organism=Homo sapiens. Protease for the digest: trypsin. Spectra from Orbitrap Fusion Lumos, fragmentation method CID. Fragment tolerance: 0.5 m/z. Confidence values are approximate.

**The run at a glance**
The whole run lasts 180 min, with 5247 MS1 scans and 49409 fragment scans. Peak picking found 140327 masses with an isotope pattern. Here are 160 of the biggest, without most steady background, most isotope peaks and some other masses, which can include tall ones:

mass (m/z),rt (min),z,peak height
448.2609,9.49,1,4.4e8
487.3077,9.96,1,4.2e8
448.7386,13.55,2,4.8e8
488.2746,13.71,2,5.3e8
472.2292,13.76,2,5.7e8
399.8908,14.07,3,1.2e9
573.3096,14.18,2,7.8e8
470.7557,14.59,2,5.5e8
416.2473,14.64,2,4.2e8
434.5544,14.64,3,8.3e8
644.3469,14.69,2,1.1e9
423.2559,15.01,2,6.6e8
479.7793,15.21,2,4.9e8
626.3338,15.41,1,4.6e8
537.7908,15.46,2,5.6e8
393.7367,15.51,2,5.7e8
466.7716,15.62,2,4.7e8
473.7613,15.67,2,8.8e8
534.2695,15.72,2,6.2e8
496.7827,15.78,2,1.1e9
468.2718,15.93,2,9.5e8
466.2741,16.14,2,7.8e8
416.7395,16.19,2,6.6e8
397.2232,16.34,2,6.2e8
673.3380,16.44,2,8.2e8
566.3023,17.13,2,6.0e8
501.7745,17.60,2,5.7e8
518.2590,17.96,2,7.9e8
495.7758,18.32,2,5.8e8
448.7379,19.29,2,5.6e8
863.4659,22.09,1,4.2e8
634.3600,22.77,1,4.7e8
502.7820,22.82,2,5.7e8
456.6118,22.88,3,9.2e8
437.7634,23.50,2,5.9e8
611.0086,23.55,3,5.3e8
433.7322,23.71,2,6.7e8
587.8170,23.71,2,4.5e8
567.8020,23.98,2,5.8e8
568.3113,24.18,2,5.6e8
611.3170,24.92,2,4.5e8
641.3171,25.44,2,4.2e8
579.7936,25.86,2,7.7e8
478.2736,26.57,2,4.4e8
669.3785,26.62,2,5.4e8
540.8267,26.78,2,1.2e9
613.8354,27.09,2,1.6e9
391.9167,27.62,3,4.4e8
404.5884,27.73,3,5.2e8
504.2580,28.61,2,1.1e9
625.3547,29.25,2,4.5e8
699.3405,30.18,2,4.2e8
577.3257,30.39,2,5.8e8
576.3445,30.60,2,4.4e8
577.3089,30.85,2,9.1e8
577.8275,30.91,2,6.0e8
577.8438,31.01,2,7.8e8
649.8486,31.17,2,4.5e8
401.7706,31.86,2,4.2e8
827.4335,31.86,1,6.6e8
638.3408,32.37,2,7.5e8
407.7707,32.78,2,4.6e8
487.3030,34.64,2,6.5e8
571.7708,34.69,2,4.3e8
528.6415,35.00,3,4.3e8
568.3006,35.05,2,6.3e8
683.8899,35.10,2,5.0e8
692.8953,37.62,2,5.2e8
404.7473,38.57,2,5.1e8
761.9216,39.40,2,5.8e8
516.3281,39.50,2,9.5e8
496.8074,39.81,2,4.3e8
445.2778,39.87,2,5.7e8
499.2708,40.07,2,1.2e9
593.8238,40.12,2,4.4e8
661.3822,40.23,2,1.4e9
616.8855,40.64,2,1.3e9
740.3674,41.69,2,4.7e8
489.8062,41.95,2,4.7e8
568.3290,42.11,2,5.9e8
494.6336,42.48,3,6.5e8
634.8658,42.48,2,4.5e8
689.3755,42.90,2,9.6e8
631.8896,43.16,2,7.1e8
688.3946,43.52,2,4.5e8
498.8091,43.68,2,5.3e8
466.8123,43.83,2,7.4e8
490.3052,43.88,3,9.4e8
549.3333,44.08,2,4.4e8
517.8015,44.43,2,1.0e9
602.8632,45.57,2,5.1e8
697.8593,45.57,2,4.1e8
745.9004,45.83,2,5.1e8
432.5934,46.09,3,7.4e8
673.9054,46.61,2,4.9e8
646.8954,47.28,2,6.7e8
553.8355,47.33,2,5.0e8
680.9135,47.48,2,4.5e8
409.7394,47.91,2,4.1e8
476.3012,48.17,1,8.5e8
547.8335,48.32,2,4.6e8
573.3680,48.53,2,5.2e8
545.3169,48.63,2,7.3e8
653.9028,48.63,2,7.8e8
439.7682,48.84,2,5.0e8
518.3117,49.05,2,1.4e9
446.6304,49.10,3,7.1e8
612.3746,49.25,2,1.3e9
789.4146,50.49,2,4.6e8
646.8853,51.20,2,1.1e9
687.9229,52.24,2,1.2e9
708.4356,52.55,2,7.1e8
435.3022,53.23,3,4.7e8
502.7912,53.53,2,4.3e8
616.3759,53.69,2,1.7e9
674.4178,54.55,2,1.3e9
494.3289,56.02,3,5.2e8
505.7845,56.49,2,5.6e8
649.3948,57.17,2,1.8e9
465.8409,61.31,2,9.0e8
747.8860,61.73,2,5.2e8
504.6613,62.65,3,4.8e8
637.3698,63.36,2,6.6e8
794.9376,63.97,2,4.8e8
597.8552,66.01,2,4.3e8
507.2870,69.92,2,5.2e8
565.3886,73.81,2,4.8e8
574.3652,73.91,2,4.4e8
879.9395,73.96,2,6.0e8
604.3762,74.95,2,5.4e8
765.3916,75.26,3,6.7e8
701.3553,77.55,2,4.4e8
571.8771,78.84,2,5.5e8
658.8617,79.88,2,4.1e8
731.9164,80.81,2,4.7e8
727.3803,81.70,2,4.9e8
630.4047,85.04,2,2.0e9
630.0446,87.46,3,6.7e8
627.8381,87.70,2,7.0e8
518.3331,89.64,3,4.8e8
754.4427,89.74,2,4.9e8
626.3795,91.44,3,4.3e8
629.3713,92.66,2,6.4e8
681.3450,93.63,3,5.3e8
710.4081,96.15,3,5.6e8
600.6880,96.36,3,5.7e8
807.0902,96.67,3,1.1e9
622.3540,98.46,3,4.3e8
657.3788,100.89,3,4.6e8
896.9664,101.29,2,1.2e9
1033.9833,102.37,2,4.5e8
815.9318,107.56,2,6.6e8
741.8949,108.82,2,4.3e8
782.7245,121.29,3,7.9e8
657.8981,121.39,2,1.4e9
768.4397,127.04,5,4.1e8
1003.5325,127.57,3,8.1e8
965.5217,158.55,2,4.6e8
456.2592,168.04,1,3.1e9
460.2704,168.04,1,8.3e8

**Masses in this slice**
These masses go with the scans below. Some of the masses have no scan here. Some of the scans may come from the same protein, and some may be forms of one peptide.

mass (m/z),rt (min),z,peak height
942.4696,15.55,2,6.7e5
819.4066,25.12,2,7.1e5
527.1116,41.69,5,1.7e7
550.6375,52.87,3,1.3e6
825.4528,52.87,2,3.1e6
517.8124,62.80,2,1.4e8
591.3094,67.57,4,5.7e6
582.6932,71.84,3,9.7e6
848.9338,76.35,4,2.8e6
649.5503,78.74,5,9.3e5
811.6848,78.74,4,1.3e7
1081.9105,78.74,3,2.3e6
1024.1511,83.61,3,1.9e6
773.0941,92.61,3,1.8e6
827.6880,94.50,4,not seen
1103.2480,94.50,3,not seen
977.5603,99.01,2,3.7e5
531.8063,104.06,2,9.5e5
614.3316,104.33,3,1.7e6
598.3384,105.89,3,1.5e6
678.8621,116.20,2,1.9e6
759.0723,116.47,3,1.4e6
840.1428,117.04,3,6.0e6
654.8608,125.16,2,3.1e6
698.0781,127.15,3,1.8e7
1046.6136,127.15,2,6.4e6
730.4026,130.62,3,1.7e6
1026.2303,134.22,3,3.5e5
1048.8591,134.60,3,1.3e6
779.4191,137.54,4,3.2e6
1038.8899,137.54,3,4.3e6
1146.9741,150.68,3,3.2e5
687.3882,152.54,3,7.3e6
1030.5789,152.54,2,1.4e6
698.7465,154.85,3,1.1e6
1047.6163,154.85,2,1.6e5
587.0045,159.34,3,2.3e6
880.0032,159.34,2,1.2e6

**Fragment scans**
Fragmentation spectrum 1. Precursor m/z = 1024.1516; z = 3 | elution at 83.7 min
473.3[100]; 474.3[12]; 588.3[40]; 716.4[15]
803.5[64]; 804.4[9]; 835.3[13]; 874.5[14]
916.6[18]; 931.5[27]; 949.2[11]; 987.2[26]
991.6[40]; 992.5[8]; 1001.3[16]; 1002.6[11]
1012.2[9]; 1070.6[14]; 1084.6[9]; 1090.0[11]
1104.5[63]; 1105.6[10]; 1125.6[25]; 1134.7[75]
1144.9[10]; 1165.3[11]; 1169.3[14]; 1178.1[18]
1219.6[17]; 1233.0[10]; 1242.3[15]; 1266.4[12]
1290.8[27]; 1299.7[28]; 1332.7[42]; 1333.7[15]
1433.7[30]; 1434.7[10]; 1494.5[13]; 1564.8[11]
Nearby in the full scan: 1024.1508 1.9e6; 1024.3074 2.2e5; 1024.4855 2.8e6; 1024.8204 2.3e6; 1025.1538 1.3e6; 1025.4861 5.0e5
Ions assigned: 473.3: y2, 474.3: y2 isotope, 588.3: y3, 716.4: y4, 803.5: y5, 804.4: y5 isotope, 835.3: b7, 874.5: y6, 931.5: y7, 991.6: b9, 992.5: b9 isotope, 1070.6: b19++, 1090.0: y18++ or b20-H2O++, 1104.5: b10, 1105.6: b10 isotope, 1125.6: b21-H2O++, 1134.7: b21++, 1169.3: b22-H2O++, 1178.1: b22++, 1219.6: b11, 1233.0: b23-H2O++, 1242.3: b23++, 1290.8: b24-H2O++, 1299.7: b24++, 1332.7: b12, 1333.7: b12 isotope, 1433.7: b13, 1434.7: b13 isotope, 1564.8: b14
Peptide call: [TMT6plex]-ATGSDSSGVIDLTMDDEESGASQDPK[TMT6plex] [99%]
Protein: Activating transcription factor 7-interacting protein 1 (ATF7IP, Q6VMQ6)

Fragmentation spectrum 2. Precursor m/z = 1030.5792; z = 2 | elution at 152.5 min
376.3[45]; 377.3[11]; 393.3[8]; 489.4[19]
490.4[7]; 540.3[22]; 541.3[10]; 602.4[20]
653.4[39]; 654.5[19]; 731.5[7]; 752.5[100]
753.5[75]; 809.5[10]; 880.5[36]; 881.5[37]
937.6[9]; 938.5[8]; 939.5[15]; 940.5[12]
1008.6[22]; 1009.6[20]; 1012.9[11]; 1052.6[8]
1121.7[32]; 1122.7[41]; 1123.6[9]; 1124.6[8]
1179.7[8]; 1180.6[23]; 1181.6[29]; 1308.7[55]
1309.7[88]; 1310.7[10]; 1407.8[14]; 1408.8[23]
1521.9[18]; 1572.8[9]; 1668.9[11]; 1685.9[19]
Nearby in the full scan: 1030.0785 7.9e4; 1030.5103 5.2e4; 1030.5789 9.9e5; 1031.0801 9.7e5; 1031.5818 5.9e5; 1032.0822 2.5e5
Ions assigned: 376.3: y1, 377.3: y1 isotope, 393.3: b1, 489.4: y2, 490.4: y2 isotope, 540.3: b2, 541.3: b2 isotope, 602.4: y3, 653.4: b3, 654.5: b3 isotope, 731.5: y4, 752.5: b4, 809.5: b5, 880.5: b6, 937.6: b7, 939.5: y6, 1008.6: b8, 1052.6: y7, 1121.7: b9, 1123.6: y8, 1180.6: y9, 1308.7: y11, 1407.8: y12
Peptide call: [TMT6plex]-YFLVGAGAIGC[Trioxidation]ELLK[TMT6plex] [85%]
Protein: Ubiquitin-like modifier-activating enzyme 1 (UBA1, P22314)

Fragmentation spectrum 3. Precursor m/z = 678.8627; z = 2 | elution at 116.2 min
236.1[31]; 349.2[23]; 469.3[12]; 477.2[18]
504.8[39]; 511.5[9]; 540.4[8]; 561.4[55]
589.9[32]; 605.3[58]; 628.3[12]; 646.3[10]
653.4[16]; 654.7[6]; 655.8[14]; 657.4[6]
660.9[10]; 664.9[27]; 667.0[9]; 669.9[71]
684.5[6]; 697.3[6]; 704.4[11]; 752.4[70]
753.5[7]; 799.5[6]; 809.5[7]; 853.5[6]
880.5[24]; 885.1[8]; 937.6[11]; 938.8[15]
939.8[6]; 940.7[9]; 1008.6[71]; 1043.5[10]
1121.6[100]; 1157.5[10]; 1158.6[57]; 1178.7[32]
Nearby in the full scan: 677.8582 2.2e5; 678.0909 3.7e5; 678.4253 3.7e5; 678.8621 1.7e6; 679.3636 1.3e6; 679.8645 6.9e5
Against scan 2, this peptide measures about 703.43 Da lighter. Recurring here: that scan's b2, b3, b4, b5, b6, b7, b8 and b9. Shifted by that mass: that scan's y6 to 236.1 (y2 here), y7 to 349.2 (y3 here), y9 to 477.2 (y5 here), y11 to 605.3 (y7 here), y12 to 704.4 (y8 here).
Ions assigned: 236.1: y2, 349.2: y3, 477.2: y5, 540.4: b2, 605.3: y7, 653.4: b3, 669.9: p-H2O++, 704.4: y8, 752.4: b4, 753.5: b4 isotope, 799.5: y9-H2O, 809.5: b5, 880.5: b6, 937.6: b7, 1008.6: b8, 1121.6: b9, 1178.7: b10
Peptide call: [TMT6plex]-YFLVGAGAIGC[Carbamidomethyl] [99%]
Protein: Ubiquitin-like modifier-activating enzyme 1 (UBA1, P22314)

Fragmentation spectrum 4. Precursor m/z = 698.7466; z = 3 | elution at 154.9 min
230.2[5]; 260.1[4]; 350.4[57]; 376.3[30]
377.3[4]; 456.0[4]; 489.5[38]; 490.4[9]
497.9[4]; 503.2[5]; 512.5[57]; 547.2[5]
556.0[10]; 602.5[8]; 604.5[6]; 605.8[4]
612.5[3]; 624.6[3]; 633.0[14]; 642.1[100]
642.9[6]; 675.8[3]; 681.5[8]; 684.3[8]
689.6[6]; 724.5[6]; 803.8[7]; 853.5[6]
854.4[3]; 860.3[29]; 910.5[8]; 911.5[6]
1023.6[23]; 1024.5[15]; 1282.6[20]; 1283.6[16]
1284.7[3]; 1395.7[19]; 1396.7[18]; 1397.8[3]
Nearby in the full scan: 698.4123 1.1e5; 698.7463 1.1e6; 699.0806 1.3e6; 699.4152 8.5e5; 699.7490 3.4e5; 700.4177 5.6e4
Ions assigned: 350.4: y4++, 376.3: y1, 377.3: y1 isotope, 489.5: y2, 490.4: y2 isotope, 503.2: b7-H2O++, 512.5: b7++, 556.0: b8++, 602.5: y3, 604.5: b9-H2O++, 612.5: y10-H2O++, 633.0: b10-H2O++, 642.1: b10++, 681.5: y4-H2O, 689.6: b11-H2O++, 724.5: b4, 853.5: b5, 854.4: b5 isotope, 860.3: b14++, 910.5: b6, 911.5: b6 isotope, 1023.6: b7, 1024.5: b7 isotope, 1282.6: b10, 1283.6: b10 isotope, 1395.7: b11, 1396.7: b11 isotope
Peptide call: [TMT6plex]-SFFIEGISDGIPLLK[TMT6plex] [99%]
Protein: Neurobeachin-like protein 1 (NBEAL1, Q6ZS30)

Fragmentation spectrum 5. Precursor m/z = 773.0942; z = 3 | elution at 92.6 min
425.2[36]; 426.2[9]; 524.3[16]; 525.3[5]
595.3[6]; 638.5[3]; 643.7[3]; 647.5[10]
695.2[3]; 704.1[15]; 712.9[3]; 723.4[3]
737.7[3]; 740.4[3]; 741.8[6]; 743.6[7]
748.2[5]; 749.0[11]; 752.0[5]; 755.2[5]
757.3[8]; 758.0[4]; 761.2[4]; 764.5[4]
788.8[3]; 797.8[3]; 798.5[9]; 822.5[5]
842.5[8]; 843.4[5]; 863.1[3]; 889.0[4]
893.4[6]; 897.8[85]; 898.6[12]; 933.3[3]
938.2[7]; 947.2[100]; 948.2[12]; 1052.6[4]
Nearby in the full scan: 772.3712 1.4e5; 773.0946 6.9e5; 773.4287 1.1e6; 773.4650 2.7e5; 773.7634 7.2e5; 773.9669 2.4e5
Ions assigned: 425.2: y4, 426.2: y4 isotope, 524.3: y5, 647.5: b12-H2O++, 704.1: b13-H2O++, 712.9: b13++, 723.4: y7, 822.5: y8, 842.5: b7, 843.4: b7 isotope, 893.4: y9, 897.8: b17++, 947.2: b18++, 1052.6: b9
Peptide call: [TMT6plex]-NPTASAAPLGTTLAVQAVPTAH [90%]
Protein: Activating transcription factor 7-interacting protein 1 (ATF7IP, Q6VMQ6)

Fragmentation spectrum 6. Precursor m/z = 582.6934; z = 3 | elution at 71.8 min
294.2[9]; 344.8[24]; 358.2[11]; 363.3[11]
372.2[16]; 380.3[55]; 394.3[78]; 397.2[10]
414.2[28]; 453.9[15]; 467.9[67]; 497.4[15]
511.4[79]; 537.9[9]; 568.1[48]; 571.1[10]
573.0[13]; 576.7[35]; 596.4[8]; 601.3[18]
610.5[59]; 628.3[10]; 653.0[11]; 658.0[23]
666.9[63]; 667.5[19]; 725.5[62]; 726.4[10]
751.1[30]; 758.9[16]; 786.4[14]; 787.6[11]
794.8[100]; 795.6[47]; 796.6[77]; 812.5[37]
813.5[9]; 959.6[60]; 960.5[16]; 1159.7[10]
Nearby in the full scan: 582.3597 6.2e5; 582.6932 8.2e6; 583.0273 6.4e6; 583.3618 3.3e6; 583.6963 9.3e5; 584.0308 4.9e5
Ions assigned: 294.2: b1++, 344.8: b2++, 363.3: y7++, 394.3: b3++, 397.2: y4-NH3, 414.2: y4, 467.9: b4++, 511.4: b5++, 576.7: p-H2O+++, 601.3: b7-H2O++, 610.5: b7++, 628.3: y6, 658.0: b8-H2O++, 666.9: b8++, 725.5: y7, 726.4: y7 isotope, 751.1: b10++, 786.4: b11++, 812.5: y8, 813.5: y8 isotope, 959.6: y9, 960.5: y9 isotope, 1159.7: y11
Peptide call: [TMT6plex]-K[TMT6plex]TVFSPTLPAAR [99%]
Protein: Isoform 3 of Zinc finger CCCH-type antiviral protein 1 (ZC3HAV1, Q7Z2W4-3) (or a close relative)

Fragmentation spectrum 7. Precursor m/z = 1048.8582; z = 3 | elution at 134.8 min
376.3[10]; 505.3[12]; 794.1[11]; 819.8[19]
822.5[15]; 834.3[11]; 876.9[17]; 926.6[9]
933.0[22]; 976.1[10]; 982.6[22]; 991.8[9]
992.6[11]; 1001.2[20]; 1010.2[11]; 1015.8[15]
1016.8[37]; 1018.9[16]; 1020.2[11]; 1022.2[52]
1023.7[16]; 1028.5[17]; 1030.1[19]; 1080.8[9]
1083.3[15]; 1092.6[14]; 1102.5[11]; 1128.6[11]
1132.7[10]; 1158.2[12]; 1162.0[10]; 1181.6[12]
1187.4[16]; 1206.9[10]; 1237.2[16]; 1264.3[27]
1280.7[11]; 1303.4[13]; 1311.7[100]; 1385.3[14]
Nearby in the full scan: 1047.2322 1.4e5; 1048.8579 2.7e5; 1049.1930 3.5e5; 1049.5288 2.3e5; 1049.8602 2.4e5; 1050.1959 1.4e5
Ions assigned: 376.3: y1, 505.3: y2, 819.8: b14++, 822.5: b5, 834.3: y5, 876.9: b15++, 933.0: b16++, 982.6: b17++, 992.6: b7, 1080.8: y7, 1162.0: y20++, 1181.6: y8, 1264.3: b22++, 1280.7: y9, 1311.7: b23-H2O++, 1385.3: b24++
Peptide call: [TMT6plex]-NFAM[Oxidation]IGLGC[Carbamidomethyl]GEGGEIIVTDMDTIEK[TMT6plex] [90%]
Protein: Ubiquitin-like modifier-activating enzyme 1 (UBA1, P22314)

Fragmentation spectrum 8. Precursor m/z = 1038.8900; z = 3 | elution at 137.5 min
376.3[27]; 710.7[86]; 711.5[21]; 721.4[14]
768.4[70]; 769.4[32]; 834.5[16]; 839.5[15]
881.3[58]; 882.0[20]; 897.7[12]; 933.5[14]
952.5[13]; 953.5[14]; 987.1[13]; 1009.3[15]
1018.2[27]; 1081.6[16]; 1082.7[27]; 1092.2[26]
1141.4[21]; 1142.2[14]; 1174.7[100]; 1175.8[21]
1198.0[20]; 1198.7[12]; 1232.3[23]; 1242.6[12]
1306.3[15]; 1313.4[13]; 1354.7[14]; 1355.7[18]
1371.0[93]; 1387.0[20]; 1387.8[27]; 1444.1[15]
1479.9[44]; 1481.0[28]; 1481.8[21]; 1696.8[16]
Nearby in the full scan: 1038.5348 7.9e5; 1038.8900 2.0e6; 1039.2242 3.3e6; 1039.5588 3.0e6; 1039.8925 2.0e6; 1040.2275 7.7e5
Ions assigned: 376.3: y1, 710.7: y8++, 721.4: y4, 768.4: b4, 769.4: b4 isotope, 834.5: y5, 839.5: b5, 881.3: y11++, 933.5: y6, 952.5: b6, 1081.6: b7, 1141.4: b15++, 1198.0: b16++, 1354.7: b9, 1387.0: y19++
Peptide call: [TMT6plex]-LYFDALEC[Carbamidomethyl]LPEDK[TMT6plex]EVLTEDK[TMT6plex] [99%]
Protein: Ubiquitin-like modifier-activating enzyme 1 (UBA1, P22314)

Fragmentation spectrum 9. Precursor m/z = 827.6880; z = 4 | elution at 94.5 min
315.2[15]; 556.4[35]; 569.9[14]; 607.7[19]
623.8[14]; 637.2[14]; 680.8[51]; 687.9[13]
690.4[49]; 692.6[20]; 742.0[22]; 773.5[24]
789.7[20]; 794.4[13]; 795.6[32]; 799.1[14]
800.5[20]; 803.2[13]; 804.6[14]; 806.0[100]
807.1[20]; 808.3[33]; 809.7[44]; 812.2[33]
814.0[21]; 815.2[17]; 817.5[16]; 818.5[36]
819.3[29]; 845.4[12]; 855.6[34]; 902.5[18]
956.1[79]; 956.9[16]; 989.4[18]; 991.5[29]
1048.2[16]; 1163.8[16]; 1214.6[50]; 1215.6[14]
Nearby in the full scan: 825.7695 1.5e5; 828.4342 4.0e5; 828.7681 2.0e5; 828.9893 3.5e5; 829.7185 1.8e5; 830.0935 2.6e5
Ions assigned: 556.4: b3, 569.9: b9++, 607.7: y12++, 799.1: y16-H2O++, 808.3: y16++, 855.6: b6, 902.5: y9, 956.1: y19++, 989.4: y10, 1214.6: y12, 1215.6: y12 isotope
Peptide call: [TMT6plex]-NLVPTTPGESTAPAQVSTLPQSPAALSSSNR [90%]
Protein: Isoform 3 of Zinc finger CCCH-type antiviral protein 1 (ZC3HAV1, Q7Z2W4-3)

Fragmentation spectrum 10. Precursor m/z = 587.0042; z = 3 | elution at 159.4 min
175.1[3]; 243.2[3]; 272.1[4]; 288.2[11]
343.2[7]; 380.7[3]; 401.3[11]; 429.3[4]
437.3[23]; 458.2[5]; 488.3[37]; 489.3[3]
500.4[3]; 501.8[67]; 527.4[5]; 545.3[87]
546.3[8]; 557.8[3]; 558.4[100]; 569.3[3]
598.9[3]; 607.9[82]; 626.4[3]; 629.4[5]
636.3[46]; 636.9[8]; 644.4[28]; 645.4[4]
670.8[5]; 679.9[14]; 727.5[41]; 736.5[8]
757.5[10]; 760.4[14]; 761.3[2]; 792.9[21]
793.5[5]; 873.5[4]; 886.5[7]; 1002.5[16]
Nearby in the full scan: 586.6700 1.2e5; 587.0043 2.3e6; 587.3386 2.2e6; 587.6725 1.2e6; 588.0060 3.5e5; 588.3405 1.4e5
Ions assigned: 175.1: y1, 288.2: y2, 401.3: y3, 437.3: b7++, 488.3: y4, 489.3: y4 isotope, 500.4: y9++, 501.8: b8++, 527.4: y5-H2O, 545.3: y5, 546.3: y5 isotope, 558.4: b9++, 598.9: b10-H2O++, 607.9: b10++, 626.4: y6-H2O, 629.4: b5, 636.3: b11++, 644.4: y6, 645.4: y6 isotope, 679.9: b12++, 727.5: b13-H2O++, 736.5: b13++, 757.5: y7, 760.4: b6, 761.3: b6 isotope, 792.9: b14++, 873.5: b7, 886.5: y8, 1002.5: b8
Peptide call: [TMT6plex]-AEGAAMLELVGSILR [99%]
Protein: Speckle targeted PIP5K1A-regulated poly(A) polymerase (TUT1, Q9H6E5)

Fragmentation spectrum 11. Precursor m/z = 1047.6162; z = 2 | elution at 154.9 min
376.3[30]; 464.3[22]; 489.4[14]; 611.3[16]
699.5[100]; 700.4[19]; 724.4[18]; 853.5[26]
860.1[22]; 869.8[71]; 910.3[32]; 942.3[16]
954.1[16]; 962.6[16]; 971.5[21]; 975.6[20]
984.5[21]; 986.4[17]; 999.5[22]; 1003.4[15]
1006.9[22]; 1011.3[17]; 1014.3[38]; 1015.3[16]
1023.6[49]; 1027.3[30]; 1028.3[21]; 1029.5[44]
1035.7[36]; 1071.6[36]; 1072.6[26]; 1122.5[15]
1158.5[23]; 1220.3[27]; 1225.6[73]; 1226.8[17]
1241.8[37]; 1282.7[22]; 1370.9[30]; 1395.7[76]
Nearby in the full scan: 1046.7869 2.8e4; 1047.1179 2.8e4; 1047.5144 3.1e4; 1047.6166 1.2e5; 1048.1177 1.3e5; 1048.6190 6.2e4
The same neutral mass as scan 4, at another charge and at about the same time. The peaks in common include scan 4's b4, b5, b6, b7, b10, b11, y1 and y2.
Ions assigned: 376.3: y1, 464.3: b2, 489.4: y2, 611.3: b3, 699.5: y4, 700.4: y4 isotope, 724.4: b4, 853.5: b5, 869.8: y6, 910.3: b6, 984.5: y7, 1023.6: b7, 1071.6: y8, 1072.6: y8 isotope, 1225.6: b9, 1226.8: b9 isotope, 1241.8: y10, 1282.7: b10, 1370.9: y11, 1395.7: b11
Peptide call: [TMT6plex]-SFFIEGISDGIPLLK[TMT6plex] [99%]
Protein: Neurobeachin-like protein 1 (NBEAL1, Q6ZS30)

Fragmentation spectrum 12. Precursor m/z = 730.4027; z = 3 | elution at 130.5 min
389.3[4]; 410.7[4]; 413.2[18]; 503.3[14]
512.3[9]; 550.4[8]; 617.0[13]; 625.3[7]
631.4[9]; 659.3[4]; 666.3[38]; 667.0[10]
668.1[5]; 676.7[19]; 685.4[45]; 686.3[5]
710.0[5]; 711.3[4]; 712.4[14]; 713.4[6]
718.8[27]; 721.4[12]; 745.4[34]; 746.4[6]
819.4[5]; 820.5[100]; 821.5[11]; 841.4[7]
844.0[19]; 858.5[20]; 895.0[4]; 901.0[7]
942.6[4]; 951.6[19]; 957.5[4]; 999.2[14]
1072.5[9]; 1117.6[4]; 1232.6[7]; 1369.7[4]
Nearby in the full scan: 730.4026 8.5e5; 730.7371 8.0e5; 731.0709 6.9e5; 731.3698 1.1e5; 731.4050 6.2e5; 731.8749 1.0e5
Ions assigned: 389.3: y3, 410.7: b5++, 503.3: y4, 550.4: b8-H2O++, 617.0: b9++, 631.4: y5, 666.3: b10++, 685.4: y12++, 721.4: b4, 745.4: y6, 746.4: y6 isotope, 820.5: b5, 821.5: b5 isotope, 841.4: y7-NH3, 844.0: b13++, 858.5: y7, 901.0: b14++, 942.6: b15-H2O++, 951.6: b15++, 957.5: y8, 999.2: b16-H2O++, 1072.5: y9, 1117.6: b8, 1232.6: b9, 1369.7: y12
Peptide call: [TMT6plex]-AC[Carbamidomethyl]LFVPSIDVLNQNTLR [99%]
Protein: Exostosin-2 (EXT2, Q93063)

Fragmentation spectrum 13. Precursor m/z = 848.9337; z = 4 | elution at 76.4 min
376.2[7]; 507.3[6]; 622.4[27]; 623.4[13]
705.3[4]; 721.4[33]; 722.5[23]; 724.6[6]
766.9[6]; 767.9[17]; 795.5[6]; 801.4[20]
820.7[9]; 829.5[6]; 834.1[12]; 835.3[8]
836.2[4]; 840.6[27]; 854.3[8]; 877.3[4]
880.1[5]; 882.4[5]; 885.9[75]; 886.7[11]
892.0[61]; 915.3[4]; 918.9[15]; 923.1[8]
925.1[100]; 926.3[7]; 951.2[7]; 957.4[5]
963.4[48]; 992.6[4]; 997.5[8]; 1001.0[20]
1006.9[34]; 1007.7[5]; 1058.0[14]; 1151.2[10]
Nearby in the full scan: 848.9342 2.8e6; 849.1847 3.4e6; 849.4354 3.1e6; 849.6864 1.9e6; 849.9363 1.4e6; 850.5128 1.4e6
Ions assigned: 376.2: y1, 507.3: y2, 622.4: y3, 623.4: y3 isotope, 721.4: y4, 795.5: b3, 801.4: b17+++, 829.5: b10++, 918.9: y15++, 951.2: b12++, 992.6: y7, 1006.9: b23+++
Peptide call: [TMT6plex]-AK[TMT6plex]HTQENC[Carbamidomethyl]ETWGVNGETGTLVDMK[TMT6plex] [99%]
Protein: T-complex protein 1 subunit gamma (CCT3, P49368)

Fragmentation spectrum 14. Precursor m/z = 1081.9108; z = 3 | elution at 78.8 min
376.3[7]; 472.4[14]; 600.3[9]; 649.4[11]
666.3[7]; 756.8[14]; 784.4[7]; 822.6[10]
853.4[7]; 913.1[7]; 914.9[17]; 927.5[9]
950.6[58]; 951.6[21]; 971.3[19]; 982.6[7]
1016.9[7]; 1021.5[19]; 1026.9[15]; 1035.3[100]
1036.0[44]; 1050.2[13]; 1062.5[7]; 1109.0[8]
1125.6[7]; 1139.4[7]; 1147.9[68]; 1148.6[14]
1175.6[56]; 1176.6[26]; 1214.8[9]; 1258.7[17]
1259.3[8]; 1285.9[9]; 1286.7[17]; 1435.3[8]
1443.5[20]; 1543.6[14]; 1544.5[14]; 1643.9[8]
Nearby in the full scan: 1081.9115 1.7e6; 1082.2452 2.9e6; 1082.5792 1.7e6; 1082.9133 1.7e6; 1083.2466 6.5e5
Ions assigned: 376.3: y1, 472.4: b2 or y2-NH3, 600.3: b3, 649.4: y3, 756.8: b11++, 853.4: y5, 914.9: b14++, 927.5: b6, 950.6: y6, 951.6: y6 isotope, 971.3: b15++ or y15-H2O++, 1035.3: b16++, 1109.0: y17++, 1147.9: b18++, 1175.6: y8, 1176.6: y8 isotope, 1258.7: y20++, 1286.7: y9-NH3, 1443.5: y23++
Peptide call: [TMT6plex]-ELQQAQTTRPESTQIQPQPGFC[Carbamidomethyl]IK[TMT6plex] [99%]
Protein: PIH1 domain-containing protein 1 (PIH1D1, Q9NWS0)

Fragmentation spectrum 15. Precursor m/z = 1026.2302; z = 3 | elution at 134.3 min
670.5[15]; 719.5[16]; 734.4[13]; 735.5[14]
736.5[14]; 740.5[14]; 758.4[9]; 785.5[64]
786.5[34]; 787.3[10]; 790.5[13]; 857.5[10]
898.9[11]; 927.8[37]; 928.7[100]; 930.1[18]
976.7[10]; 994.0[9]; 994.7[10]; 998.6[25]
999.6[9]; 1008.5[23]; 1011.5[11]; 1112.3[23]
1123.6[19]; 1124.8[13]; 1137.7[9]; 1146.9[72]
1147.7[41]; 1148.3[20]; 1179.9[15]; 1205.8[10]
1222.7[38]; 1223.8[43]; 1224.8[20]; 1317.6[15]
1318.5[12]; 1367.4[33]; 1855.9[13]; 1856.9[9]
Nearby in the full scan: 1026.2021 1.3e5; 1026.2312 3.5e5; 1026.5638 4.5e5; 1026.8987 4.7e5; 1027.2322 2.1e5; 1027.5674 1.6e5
Ions assigned: 670.5: b4, 719.5: y4, 758.4: y12++, 785.5: b5, 786.5: b5 isotope, 790.5: y5, 927.8: y6 or y17++, 998.6: y7, 999.6: y7 isotope, 1123.6: b8, 1124.8: b8 isotope, 1137.7: y21-H2O++, 1146.9: y21++, 1179.9: b22++, 1205.8: b9-NH3, 1222.7: b9, 1317.6: y24++
Peptide call: [TMT6plex]-N[Deamidated]VLLDPQLVPGGGASEMAVAHALTEK[TMT6plex] [70%]
Protein: T-complex protein 1 subunit gamma (CCT3, P49368), if the peptide is right

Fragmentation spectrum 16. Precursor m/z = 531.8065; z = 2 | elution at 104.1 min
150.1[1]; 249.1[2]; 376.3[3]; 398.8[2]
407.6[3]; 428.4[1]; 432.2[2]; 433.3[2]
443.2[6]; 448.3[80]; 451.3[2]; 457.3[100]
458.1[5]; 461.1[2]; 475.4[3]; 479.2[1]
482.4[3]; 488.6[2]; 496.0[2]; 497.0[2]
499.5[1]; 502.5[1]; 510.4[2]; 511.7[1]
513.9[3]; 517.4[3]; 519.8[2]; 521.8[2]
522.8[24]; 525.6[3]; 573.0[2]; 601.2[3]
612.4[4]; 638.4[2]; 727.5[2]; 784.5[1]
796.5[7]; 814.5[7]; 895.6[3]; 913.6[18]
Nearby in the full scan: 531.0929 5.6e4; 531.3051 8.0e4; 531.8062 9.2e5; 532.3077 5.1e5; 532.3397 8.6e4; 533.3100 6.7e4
Ions assigned: 451.3: y4, 522.8: p-H2O++, 612.4: b4, 796.5: b6-H2O, 814.5: b6, 895.6: b7-H2O, 913.6: b7
Peptide call: [TMT6plex]-VVALDSVM [99%]
Protein: Zinc finger protein 770 (ZNF770, Q6IQ21)

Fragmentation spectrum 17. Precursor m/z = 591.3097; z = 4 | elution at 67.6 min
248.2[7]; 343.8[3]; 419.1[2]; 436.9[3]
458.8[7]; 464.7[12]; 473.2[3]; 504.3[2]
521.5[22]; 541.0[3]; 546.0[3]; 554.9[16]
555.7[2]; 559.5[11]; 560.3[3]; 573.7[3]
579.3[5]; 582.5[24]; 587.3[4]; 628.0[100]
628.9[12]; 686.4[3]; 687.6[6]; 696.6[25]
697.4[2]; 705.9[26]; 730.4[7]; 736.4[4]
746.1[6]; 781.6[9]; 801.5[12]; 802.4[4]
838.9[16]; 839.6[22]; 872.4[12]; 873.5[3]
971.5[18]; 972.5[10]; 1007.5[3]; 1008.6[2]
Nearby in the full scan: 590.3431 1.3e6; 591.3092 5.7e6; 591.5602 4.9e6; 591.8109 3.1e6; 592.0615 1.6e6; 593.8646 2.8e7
Ions assigned: none made
Peptide call: none found

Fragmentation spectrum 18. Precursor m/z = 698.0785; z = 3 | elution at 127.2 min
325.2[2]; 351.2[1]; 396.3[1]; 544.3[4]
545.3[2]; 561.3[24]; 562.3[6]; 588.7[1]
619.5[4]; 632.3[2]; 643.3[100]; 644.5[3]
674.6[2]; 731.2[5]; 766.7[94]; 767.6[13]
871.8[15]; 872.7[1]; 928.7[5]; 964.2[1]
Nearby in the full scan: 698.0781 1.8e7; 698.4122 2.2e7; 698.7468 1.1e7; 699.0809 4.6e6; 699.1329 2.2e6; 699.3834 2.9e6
Ions assigned: 351.2: y3, 544.3: y5-NH3, 545.3: y5-NH3 isotope, 561.3: y5, 562.3: y5 isotope, 731.2: b10++, 766.7: b11++, 871.8: b13++, 928.7: b14++
Peptide call: [TMT6plex]-K[TMT6plex]LAYVAAGDLAPINAF [90%]
Protein: Ubiquitin-like modifier-activating enzyme 1 (UBA1, P22314)

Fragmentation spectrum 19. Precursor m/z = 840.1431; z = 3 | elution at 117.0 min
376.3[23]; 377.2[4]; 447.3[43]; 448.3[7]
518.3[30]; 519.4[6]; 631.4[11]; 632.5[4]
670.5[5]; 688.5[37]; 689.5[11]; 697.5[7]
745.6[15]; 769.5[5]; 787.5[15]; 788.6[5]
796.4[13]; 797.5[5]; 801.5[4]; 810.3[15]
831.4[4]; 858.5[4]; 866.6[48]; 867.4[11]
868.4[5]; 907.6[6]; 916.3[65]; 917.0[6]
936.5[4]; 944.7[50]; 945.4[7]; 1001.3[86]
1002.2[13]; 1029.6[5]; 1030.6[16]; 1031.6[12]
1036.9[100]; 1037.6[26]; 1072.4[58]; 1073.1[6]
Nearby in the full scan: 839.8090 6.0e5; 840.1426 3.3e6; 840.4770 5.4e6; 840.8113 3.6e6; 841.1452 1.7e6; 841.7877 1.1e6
Ions assigned: 376.3: y1, 377.2: y1 isotope, 447.3: y2, 448.3: y2 isotope, 518.3: y3, 519.4: y3 isotope, 631.4: y4, 632.5: y4 isotope, 670.5: y5-H2O, 688.5: y5, 689.5: y5 isotope, 697.5: b5, 745.6: b12++, 769.5: y6-H2O, 787.5: y6, 788.6: y6 isotope, 796.4: b6, 797.5: b6 isotope, 810.3: b13++, 866.6: b14++, 916.3: b15++, 944.7: b16++, 1001.3: b17++, 1029.6: y8, 1030.6: b8, 1031.6: b8 isotope, 1036.9: b18++, 1072.4: b19++
Peptide call: [TMT6plex]-VTPAVVAYSENEEIVGLAAK[TMT6plex] [99%]
Protein: Heat shock 70 kDa protein 14 (HSPA14, Q0VDF9)

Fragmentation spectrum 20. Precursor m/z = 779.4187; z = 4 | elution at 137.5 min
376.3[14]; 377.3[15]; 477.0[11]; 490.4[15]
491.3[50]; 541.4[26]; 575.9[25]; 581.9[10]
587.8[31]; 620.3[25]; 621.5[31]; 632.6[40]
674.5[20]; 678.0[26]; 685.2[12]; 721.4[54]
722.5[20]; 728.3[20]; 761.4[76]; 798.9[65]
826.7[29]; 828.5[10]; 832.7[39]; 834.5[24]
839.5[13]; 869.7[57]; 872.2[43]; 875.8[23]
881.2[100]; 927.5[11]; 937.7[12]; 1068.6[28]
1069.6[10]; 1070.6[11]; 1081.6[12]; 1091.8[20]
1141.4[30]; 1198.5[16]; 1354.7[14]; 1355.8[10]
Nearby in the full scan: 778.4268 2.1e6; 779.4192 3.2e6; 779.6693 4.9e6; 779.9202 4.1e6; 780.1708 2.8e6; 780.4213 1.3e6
The same neutral mass as scan 8, at another charge and at about the same time. The peaks in common include scan 8's b5, b7, b9, b15++, y1, y4, y5 and y11++.
Ions assigned: 376.3: y1, 477.0: b6++, 491.3: y2, 541.4: b7++, 587.8: y11+++, 620.3: y3, 621.5: b8++, 678.0: b9++, 721.4: y4, 722.5: y4 isotope, 832.7: y10++, 834.5: y5, 839.5: b5, 872.2: y11-H2O++, 881.2: y11++, 937.7: y12++, 1081.6: b7, 1091.8: b14++, 1141.4: b15++, 1354.7: b9, 1355.8: b9 isotope
Peptide call: [TMT6plex]-LYFDALEC[Carbamidomethyl]LPEDK[TMT6plex]EVLTEDK[TMT6plex] [99%]
Protein: Ubiquitin-like modifier-activating enzyme 1 (UBA1, P22314)

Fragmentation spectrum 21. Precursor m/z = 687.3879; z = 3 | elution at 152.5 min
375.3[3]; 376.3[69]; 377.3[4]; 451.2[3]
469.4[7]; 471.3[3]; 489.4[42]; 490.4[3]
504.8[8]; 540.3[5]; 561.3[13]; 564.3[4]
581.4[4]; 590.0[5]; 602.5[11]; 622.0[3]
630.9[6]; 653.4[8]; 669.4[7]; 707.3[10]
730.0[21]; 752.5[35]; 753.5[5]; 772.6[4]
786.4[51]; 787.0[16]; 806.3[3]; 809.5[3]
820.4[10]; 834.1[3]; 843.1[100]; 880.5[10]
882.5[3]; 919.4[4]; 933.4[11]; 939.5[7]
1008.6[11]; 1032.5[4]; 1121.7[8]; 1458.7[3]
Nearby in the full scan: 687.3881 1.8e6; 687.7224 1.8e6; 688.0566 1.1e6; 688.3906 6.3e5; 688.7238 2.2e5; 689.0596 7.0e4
The same neutral mass as scan 2, at another charge and at about the same time. Recurring here: that scan's b5, b6, b8, b9, y1, y2, y3 and y6.
Ions assigned: 376.3: y1, 377.3: y1 isotope, 469.4: b7++, 471.3: y2-H2O, 489.4: y2, 490.4: y2 isotope, 504.8: b8++, 540.3: b2, 561.3: b9++, 590.0: b10++, 602.5: y3, 653.4: b3, 730.0: b12++, 752.5: b4, 753.5: b4 isotope, 786.4: b13++, 809.5: b5, 834.1: b14-H2O++, 843.1: b14++, 880.5: b6, 882.5: y5, 939.5: y6, 1008.6: b8, 1121.7: b9, 1458.7: b12
Peptide call: [TMT6plex]-YFLVGAGAIGC[Trioxidation]ELLK[TMT6plex] [85%]
Protein: Ubiquitin-like modifier-activating enzyme 1 (UBA1, P22314)

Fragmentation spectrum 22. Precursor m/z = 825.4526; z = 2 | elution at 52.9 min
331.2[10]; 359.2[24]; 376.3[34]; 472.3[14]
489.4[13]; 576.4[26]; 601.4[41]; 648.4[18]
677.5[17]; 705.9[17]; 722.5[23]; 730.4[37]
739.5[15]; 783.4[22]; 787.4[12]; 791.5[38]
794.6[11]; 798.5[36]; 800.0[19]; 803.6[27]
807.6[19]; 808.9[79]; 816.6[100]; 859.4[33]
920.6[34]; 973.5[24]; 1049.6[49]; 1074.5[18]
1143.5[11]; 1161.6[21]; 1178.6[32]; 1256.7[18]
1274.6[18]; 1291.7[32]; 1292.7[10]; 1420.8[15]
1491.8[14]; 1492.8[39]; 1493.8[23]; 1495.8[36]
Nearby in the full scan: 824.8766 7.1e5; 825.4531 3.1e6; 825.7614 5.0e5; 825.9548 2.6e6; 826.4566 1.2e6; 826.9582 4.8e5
Ions assigned: 331.2: a1, 359.2: b1, 376.3: y1, 472.3: b2, 489.4: y2, 576.4: y3, 601.4: b3, 677.5: y4, 730.4: b4, 791.5: y5, 816.6: p-H2O++, 859.4: b5, 920.6: y6, 973.5: b6, 1049.6: y7, 1074.5: b7, 1143.5: b8-H2O, 1161.6: b8, 1178.6: y8, 1256.7: b9-H2O, 1274.6: b9, 1291.7: y9, 1292.7: y9 isotope
Peptide call: [TMT6plex]-ELEEENTSLK[TMT6plex] [99%]
Protein: Pericentrin (PCNT, O95613)

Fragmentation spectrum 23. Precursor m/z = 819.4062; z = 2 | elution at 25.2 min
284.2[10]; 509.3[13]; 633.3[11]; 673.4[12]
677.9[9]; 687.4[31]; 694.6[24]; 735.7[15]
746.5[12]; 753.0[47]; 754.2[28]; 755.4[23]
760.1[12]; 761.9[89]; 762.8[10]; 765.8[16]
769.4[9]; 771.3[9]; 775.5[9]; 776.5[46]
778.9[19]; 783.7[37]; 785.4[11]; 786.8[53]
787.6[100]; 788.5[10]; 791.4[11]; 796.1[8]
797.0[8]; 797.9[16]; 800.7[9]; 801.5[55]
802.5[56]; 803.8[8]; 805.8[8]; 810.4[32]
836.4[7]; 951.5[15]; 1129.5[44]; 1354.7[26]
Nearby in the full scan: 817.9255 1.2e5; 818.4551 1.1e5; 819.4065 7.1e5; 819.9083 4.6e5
Ions assigned: 284.2: y3, 509.3: y5, 687.4: b5, 810.4: p-H2O++, 836.4: y9-H2O, 951.5: y10, 1129.5: b10, 1354.7: b12
Peptide call: [TMT6plex]-ANGSQPNSGSPQPAP [60%]
Protein: Transcription initiation factor TFIID subunit 6 (TAF6, P49848), if the peptide is right

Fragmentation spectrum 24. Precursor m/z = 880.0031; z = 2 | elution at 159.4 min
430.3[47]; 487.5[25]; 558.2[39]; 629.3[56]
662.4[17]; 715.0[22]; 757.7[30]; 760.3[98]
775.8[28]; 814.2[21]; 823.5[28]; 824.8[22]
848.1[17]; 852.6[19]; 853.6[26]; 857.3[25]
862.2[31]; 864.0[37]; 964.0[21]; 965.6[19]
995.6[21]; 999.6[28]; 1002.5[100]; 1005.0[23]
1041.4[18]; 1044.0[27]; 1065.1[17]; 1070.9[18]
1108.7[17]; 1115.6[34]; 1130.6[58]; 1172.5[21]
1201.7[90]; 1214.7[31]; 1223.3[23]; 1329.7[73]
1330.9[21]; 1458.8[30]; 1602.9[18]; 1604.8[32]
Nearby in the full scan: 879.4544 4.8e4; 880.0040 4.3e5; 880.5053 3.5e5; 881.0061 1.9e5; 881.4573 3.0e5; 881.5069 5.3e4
The same neutral mass as scan 10, in a different charge state and at about the same time. Recurring here: that scan's b5, b6, b8 and y7.
Ions assigned: 430.3: b2, 558.2: b4, 629.3: b5, 757.7: y7, 760.3: b6, 999.6: y9, 1002.5: b8, 1115.6: b9, 1130.6: y10, 1201.7: y11, 1214.7: b10, 1329.7: y13, 1330.9: y13 isotope, 1458.8: y14
Peptide call: [TMT6plex]-AEGAAMLELVGSILR [99%]
Protein: Speckle targeted PIP5K1A-regulated poly(A) polymerase (TUT1, Q9H6E5)

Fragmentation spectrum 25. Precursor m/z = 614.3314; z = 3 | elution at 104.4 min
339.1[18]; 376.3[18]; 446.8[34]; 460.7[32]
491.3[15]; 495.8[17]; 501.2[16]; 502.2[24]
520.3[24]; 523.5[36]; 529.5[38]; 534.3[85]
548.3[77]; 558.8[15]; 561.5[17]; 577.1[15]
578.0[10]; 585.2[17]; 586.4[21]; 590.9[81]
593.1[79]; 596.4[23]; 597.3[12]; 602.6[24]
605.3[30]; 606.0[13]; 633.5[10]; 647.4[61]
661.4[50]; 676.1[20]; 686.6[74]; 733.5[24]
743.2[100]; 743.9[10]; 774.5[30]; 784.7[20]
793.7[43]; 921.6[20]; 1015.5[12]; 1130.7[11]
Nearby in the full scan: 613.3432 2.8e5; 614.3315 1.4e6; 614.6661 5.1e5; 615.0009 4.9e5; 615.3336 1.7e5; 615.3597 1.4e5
Ions assigned: 376.3: y1, 460.7: b5++, 491.3: y2, 529.5: y7++, 534.3: b6++, 548.3: y3, 590.9: b7++, 647.4: b8++, 661.4: y4, 676.1: b9++, 733.5: b10++, 774.5: y5, 921.6: y6
Peptide call: [TMT6plex]-YGM[Oxidation]WHFLLGDK[TMT6plex] [99%]
Protein: NADH dehydrogenase [ubiquinone] 1 alpha subcomplex subunit 10, mitochondrial (NDUFA10, O95299)

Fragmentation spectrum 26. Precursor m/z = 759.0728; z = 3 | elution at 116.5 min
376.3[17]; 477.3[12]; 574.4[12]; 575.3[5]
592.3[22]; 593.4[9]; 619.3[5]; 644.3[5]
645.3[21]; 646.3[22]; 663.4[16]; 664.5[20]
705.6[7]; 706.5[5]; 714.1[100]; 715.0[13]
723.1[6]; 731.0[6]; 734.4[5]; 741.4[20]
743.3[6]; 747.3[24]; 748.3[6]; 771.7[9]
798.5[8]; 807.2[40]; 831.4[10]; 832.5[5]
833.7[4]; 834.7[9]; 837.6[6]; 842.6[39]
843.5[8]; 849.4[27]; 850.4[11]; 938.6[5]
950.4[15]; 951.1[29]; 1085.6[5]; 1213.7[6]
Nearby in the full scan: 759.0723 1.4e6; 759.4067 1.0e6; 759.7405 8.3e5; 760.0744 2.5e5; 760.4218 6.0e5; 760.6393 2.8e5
Ions assigned: 376.3: y1, 477.3: y2, 574.4: y3-H2O, 592.3: y3, 593.4: y3 isotope, 619.3: b3, 645.3: y4-H2O, 646.3: y4-NH3, 663.4: y4, 664.5: b9++, 714.1: b10++, 734.4: y5, 771.7: b11++, 807.2: b12++, 831.4: y6-H2O, 837.6: b5, 842.6: b13++, 849.4: y6, 850.4: y6 isotope, 938.6: b6, 950.4: b15++, 1085.6: b7, 1213.7: b8
Peptide call: [TMT6plex]-LLYSMTFQNVDAADTK[TMT6plex] [99%]
Protein: Pericentrin (PCNT, O95613)

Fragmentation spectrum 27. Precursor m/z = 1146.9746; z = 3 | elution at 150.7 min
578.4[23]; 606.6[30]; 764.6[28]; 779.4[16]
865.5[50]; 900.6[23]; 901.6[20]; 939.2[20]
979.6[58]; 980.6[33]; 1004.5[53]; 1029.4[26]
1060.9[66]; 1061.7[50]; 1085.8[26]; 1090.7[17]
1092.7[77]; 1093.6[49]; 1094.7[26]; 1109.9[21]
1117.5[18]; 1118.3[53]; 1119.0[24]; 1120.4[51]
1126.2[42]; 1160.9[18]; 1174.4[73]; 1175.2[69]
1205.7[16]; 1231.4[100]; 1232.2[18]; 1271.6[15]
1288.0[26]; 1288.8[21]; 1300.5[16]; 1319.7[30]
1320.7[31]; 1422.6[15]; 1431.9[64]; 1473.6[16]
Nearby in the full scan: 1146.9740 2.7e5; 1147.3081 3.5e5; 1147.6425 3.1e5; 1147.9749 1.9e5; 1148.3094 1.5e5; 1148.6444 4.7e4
Ions assigned: 578.4: y3, 606.6: b7++, 865.5: y6, 900.6: b4, 979.6: y7, 980.6: y7 isotope, 1004.5: b14++, 1060.9: b15++, 1092.7: y8, 1093.6: y8 isotope, 1117.5: b16++, 1174.4: b17++, 1205.7: y9, 1288.0: b19++, 1319.7: y10, 1320.7: y10 isotope
Peptide call: [TMT6plex]-K[TMT6plex]ISIPVDISDSDM[Oxidation]MLNIINSSITTK[TMT6plex] [45%]; else [TMT6plex]-K[TMT6plex]ISIPVDISDSDMM[Oxidation]LNIINSSITTK[TMT6plex] [45%]
Protein: T-complex protein 1 subunit gamma (CCT3, P49368)

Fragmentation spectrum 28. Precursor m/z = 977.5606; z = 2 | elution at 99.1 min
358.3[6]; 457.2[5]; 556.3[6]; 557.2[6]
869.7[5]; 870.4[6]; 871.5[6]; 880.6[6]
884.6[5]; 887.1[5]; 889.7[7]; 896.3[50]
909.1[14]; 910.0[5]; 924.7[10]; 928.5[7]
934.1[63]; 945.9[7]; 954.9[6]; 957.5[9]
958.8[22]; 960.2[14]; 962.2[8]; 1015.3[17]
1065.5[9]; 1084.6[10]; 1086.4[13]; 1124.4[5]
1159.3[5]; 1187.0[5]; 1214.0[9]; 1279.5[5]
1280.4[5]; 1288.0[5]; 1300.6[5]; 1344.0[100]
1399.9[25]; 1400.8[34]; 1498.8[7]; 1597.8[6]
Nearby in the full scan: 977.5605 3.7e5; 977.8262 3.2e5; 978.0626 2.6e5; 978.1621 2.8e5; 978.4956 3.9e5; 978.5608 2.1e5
Ions assigned: 358.3: b1, 457.2: b2, 556.3: b3, 869.7: b6, 870.4: y7, 1084.6: b8
Peptide call: [TMT6plex]-QVVVLTNTPLEDQLR [60%]
Protein: Ubiquitin-like modifier-activating enzyme 1 (UBA1, P22314), if the peptide is right

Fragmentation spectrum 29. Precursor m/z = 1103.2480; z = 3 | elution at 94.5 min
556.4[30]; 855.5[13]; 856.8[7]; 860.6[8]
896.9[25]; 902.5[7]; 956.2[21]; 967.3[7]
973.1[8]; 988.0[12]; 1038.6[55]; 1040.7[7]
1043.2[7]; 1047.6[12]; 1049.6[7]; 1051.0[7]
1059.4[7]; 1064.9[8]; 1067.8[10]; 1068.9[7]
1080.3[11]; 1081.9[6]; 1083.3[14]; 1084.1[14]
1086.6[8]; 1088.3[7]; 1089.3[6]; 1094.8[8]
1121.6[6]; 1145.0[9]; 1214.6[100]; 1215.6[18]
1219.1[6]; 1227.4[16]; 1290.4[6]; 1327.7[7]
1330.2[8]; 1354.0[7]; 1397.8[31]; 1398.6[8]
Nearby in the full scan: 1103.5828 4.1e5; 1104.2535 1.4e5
Same neutral mass as scan 9, in a different charge state and at about the same time. Recurring here: scan 9's b3, b6, y9, y12 and y19++.
Ions assigned: 556.4: b3, 855.5: b6, 896.9: b16++, 902.5: y9, 956.2: y19++, 1038.6: b19-H2O++, 1047.6: b19++, 1121.6: b9-NH3, 1214.6: y12, 1215.6: y12 isotope, 1227.4: y25++, 1327.7: y13, 1397.8: b12, 1398.6: b12 isotope
Peptide call: [TMT6plex]-NLVPTTPGESTAPAQVSTLPQSPAALSSSNR [60%]
Protein: Isoform 3 of Zinc finger CCCH-type antiviral protein 1 (ZC3HAV1, Q7Z2W4-3), if the peptide is right

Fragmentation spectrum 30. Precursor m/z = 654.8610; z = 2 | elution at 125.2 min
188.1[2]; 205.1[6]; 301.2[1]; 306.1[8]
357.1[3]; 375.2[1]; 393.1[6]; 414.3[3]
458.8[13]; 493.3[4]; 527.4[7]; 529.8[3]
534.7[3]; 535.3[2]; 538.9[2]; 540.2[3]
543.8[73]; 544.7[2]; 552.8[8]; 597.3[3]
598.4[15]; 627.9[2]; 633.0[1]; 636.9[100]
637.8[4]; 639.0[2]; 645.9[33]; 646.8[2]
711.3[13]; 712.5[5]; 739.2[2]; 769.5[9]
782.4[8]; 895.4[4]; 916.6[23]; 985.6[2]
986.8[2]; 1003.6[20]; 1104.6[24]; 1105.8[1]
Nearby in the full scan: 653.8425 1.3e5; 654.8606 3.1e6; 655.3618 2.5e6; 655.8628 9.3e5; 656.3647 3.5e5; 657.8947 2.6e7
Ions assigned: 205.1: y1, 301.2: b1, 306.1: y2, 393.1: y3, 414.3: b2, 527.4: b3, 540.2: y4, 597.3: y5, 598.4: b4, 645.9: p-H2O++, 711.3: y7, 712.5: b6, 769.5: b7, 782.4: y8, 895.4: y9, 916.6: b8, 985.6: b9-H2O, 986.8: b9-H2O isotope, 1003.6: b9, 1104.6: b10, 1105.8: b10 isotope
Peptide call: [TMT6plex]-ALLAGGGFSTW [99%]
Protein: Exostosin-2 (EXT2, Q93063)

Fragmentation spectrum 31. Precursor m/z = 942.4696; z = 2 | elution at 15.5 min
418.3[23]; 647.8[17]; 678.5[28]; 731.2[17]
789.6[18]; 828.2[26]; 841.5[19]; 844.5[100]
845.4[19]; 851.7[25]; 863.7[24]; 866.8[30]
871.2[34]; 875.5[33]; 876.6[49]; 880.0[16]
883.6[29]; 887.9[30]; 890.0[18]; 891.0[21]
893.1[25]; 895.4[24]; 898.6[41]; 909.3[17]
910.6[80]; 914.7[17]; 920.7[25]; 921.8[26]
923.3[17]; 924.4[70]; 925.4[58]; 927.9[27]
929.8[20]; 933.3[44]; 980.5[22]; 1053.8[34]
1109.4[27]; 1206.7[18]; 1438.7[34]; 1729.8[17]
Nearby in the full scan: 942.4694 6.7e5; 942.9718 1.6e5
Ions assigned: 418.3: a2, 678.5: y5, 875.5: y7-H2O, 893.1: y7, 933.3: p-H2O++, 980.5: y8, 1109.4: y9, 1206.7: b11, 1438.7: y14
Peptide call: [TMT6plex]-SEGGGTGESSQGGTSK[TMT6plex] [90%]
Protein: Speckle targeted PIP5K1A-regulated poly(A) polymerase (TUT1, Q9H6E5)

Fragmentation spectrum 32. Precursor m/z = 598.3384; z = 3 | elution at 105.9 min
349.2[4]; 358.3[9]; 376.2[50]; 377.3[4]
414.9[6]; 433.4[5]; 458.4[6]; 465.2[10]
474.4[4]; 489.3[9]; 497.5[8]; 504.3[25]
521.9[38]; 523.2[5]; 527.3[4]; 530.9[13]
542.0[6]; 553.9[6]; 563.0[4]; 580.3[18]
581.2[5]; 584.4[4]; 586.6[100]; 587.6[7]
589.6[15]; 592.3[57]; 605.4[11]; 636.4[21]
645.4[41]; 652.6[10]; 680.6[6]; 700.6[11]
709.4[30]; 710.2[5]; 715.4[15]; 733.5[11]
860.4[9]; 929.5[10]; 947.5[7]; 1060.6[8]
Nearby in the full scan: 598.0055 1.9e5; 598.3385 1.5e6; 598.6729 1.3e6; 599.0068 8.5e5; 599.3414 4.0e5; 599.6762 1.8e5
Ions assigned: 358.3: y1-H2O, 376.2: y1, 377.3: y1 isotope, 414.9: y5-H2O++, 458.4: y6-H2O++, 465.2: b6-H2O++, 474.4: b6++, 504.3: y2, 521.9: b7-H2O++, 530.9: b7++, 592.3: p-H2O+++, 605.4: y3, 636.4: b9-H2O++, 645.4: b9++, 700.6: b10-H2O++, 709.4: b10++, 715.4: y4-H2O, 733.5: y4, 860.4: b5, 929.5: b6-H2O, 947.5: b6, 1060.6: b7
Peptide call: [TMT6plex]-WMALESLQTQK[TMT6plex] [99%]
Protein: Hepatocyte growth factor receptor (MET, P08581)

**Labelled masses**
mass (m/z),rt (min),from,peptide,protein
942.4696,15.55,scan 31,[TMT6plex]-SEGGGTGESSQGGTSK[TMT6plex],TUT1
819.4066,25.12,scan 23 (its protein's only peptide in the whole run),[TMT6plex]-ANGSQPNSGSPQPAP (uncertain),"TAF6, if the peptide is right (rests on one peptide)"
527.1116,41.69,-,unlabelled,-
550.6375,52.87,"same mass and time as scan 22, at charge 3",[TMT6plex]-ELEEENTSLK[TMT6plex],PCNT
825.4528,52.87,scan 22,[TMT6plex]-ELEEENTSLK[TMT6plex],PCNT
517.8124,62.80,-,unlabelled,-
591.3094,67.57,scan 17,unlabelled,-
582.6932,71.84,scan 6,[TMT6plex]-K[TMT6plex]TVFSPTLPAAR,ZC3HAV1 (or a close relative)
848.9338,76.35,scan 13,[TMT6plex]-AK[TMT6plex]HTQENC[Carbamidomethyl]ETWGVNGETGTLVDMK[TMT6plex],CCT3
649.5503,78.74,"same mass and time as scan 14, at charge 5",[TMT6plex]-ELQQAQTTRPESTQIQPQPGFC[Carbamidomethyl]IK[TMT6plex],PIH1D1
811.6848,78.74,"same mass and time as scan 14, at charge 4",[TMT6plex]-ELQQAQTTRPESTQIQPQPGFC[Carbamidomethyl]IK[TMT6plex],PIH1D1
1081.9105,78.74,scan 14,[TMT6plex]-ELQQAQTTRPESTQIQPQPGFC[Carbamidomethyl]IK[TMT6plex],PIH1D1
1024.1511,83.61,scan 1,[TMT6plex]-ATGSDSSGVIDLTMDDEESGASQDPK[TMT6plex],ATF7IP
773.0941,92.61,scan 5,[TMT6plex]-NPTASAAPLGTTLAVQAVPTAH,ATF7IP
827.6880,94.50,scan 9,[TMT6plex]-NLVPTTPGESTAPAQVSTLPQSPAALSSSNR,ZC3HAV1
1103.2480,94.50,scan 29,[TMT6plex]-NLVPTTPGESTAPAQVSTLPQSPAALSSSNR (uncertain),"ZC3HAV1, if the peptide is right"
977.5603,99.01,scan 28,[TMT6plex]-QVVVLTNTPLEDQLR (uncertain),"UBA1, if the peptide is right"
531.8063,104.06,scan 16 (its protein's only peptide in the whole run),[TMT6plex]-VVALDSVM,ZNF770 (rests on one peptide)
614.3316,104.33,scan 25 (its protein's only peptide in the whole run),[TMT6plex]-YGM[Oxidation]WHFLLGDK[TMT6plex],NDUFA10 (rests on one peptide)
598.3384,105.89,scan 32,[TMT6plex]-WMALESLQTQK[TMT6plex],MET
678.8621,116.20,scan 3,[TMT6plex]-YFLVGAGAIGC[Carbamidomethyl],UBA1
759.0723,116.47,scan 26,[TMT6plex]-LLYSMTFQNVDAADTK[TMT6plex],PCNT
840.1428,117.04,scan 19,[TMT6plex]-VTPAVVAYSENEEIVGLAAK[TMT6plex],HSPA14
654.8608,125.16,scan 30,[TMT6plex]-ALLAGGGFSTW,EXT2
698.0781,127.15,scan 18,[TMT6plex]-K[TMT6plex]LAYVAAGDLAPINAF,UBA1
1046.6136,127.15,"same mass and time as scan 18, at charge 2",[TMT6plex]-K[TMT6plex]LAYVAAGDLAPINAF,UBA1
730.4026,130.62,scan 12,[TMT6plex]-AC[Carbamidomethyl]LFVPSIDVLNQNTLR,EXT2
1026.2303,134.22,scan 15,[TMT6plex]-N[Deamidated]VLLDPQLVPGGGASEMAVAHALTEK[TMT6plex] (uncertain),"CCT3, if the peptide is right"
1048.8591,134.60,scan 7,[TMT6plex]-NFAM[Oxidation]IGLGC[Carbamidomethyl]GEGGEIIVTDMDTIEK[TMT6plex],UBA1
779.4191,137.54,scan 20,[TMT6plex]-LYFDALEC[Carbamidomethyl]LPEDK[TMT6plex]EVLTEDK[TMT6plex],UBA1
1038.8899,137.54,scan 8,[TMT6plex]-LYFDALEC[Carbamidomethyl]LPEDK[TMT6plex]EVLTEDK[TMT6plex],UBA1
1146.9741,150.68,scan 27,[TMT6plex]-K[TMT6plex]ISIPVDISDSDM[Oxidation]MLNIINSSITTK[TMT6plex] (site uncertain),CCT3
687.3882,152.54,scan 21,[TMT6plex]-YFLVGAGAIGC[Trioxidation]ELLK[TMT6plex],UBA1
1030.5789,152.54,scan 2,[TMT6plex]-YFLVGAGAIGC[Trioxidation]ELLK[TMT6plex],UBA1
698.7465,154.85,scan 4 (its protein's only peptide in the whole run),[TMT6plex]-SFFIEGISDGIPLLK[TMT6plex],NBEAL1 (rests on one peptide)
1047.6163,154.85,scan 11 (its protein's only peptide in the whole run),[TMT6plex]-SFFIEGISDGIPLLK[TMT6plex],NBEAL1 (rests on one peptide)
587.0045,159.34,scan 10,[TMT6plex]-AEGAAMLELVGSILR,TUT1
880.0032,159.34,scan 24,[TMT6plex]-AEGAAMLELVGSILR,TUT1

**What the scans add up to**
- Scans 1 and 5: 2 peptides of Activating transcription factor 7-interacting protein 1 (ATF7IP, Q6VMQ6). These scans cover residues 858-879 and 958-983 of its 1270 residues.
- Scans 2, 3, 7, 8, 18, 20 and 21: 5 peptides of Ubiquitin-like modifier-activating enzyme 1 (UBA1, P22314). These scans cover residues 385-400, 424-443 and 471-510 of its 1058 residues. Scan 28 may belong here too.
- Scans 6 and 9: 2 peptides of Isoform 3 of Zinc finger CCCH-type antiviral protein 1 (ZC3HAV1, Q7Z2W4-3). These scans cover residues 374-385 and 551-581 of its 624 residues. 1 of the peptides could also come from a close relative. Scan 29 may belong here too.
- Scans 10, 24 and 31: 2 peptides of Speckle targeted PIP5K1A-regulated poly(A) polymerase (TUT1, Q9H6E5). These scans cover residues 335-349 and 644-659 of its 874 residues.
- Scans 12 and 30: 2 peptides of Exostosin-2 (EXT2, Q93063). These scans cover residues 150-166 and 210-220 of its 718 residues.
- Scans 13 and 27: 2 peptides of T-complex protein 1 subunit gamma (CCT3, P49368). These scans cover residues 139-163 and 468-491 of its 545 residues. Scan 15 may belong here too.
- Scans 22 and 26: 2 peptides of Pericentrin (PCNT, O95613). These scans cover residues 1696-1705 and 2080-2095 of its 3336 residues.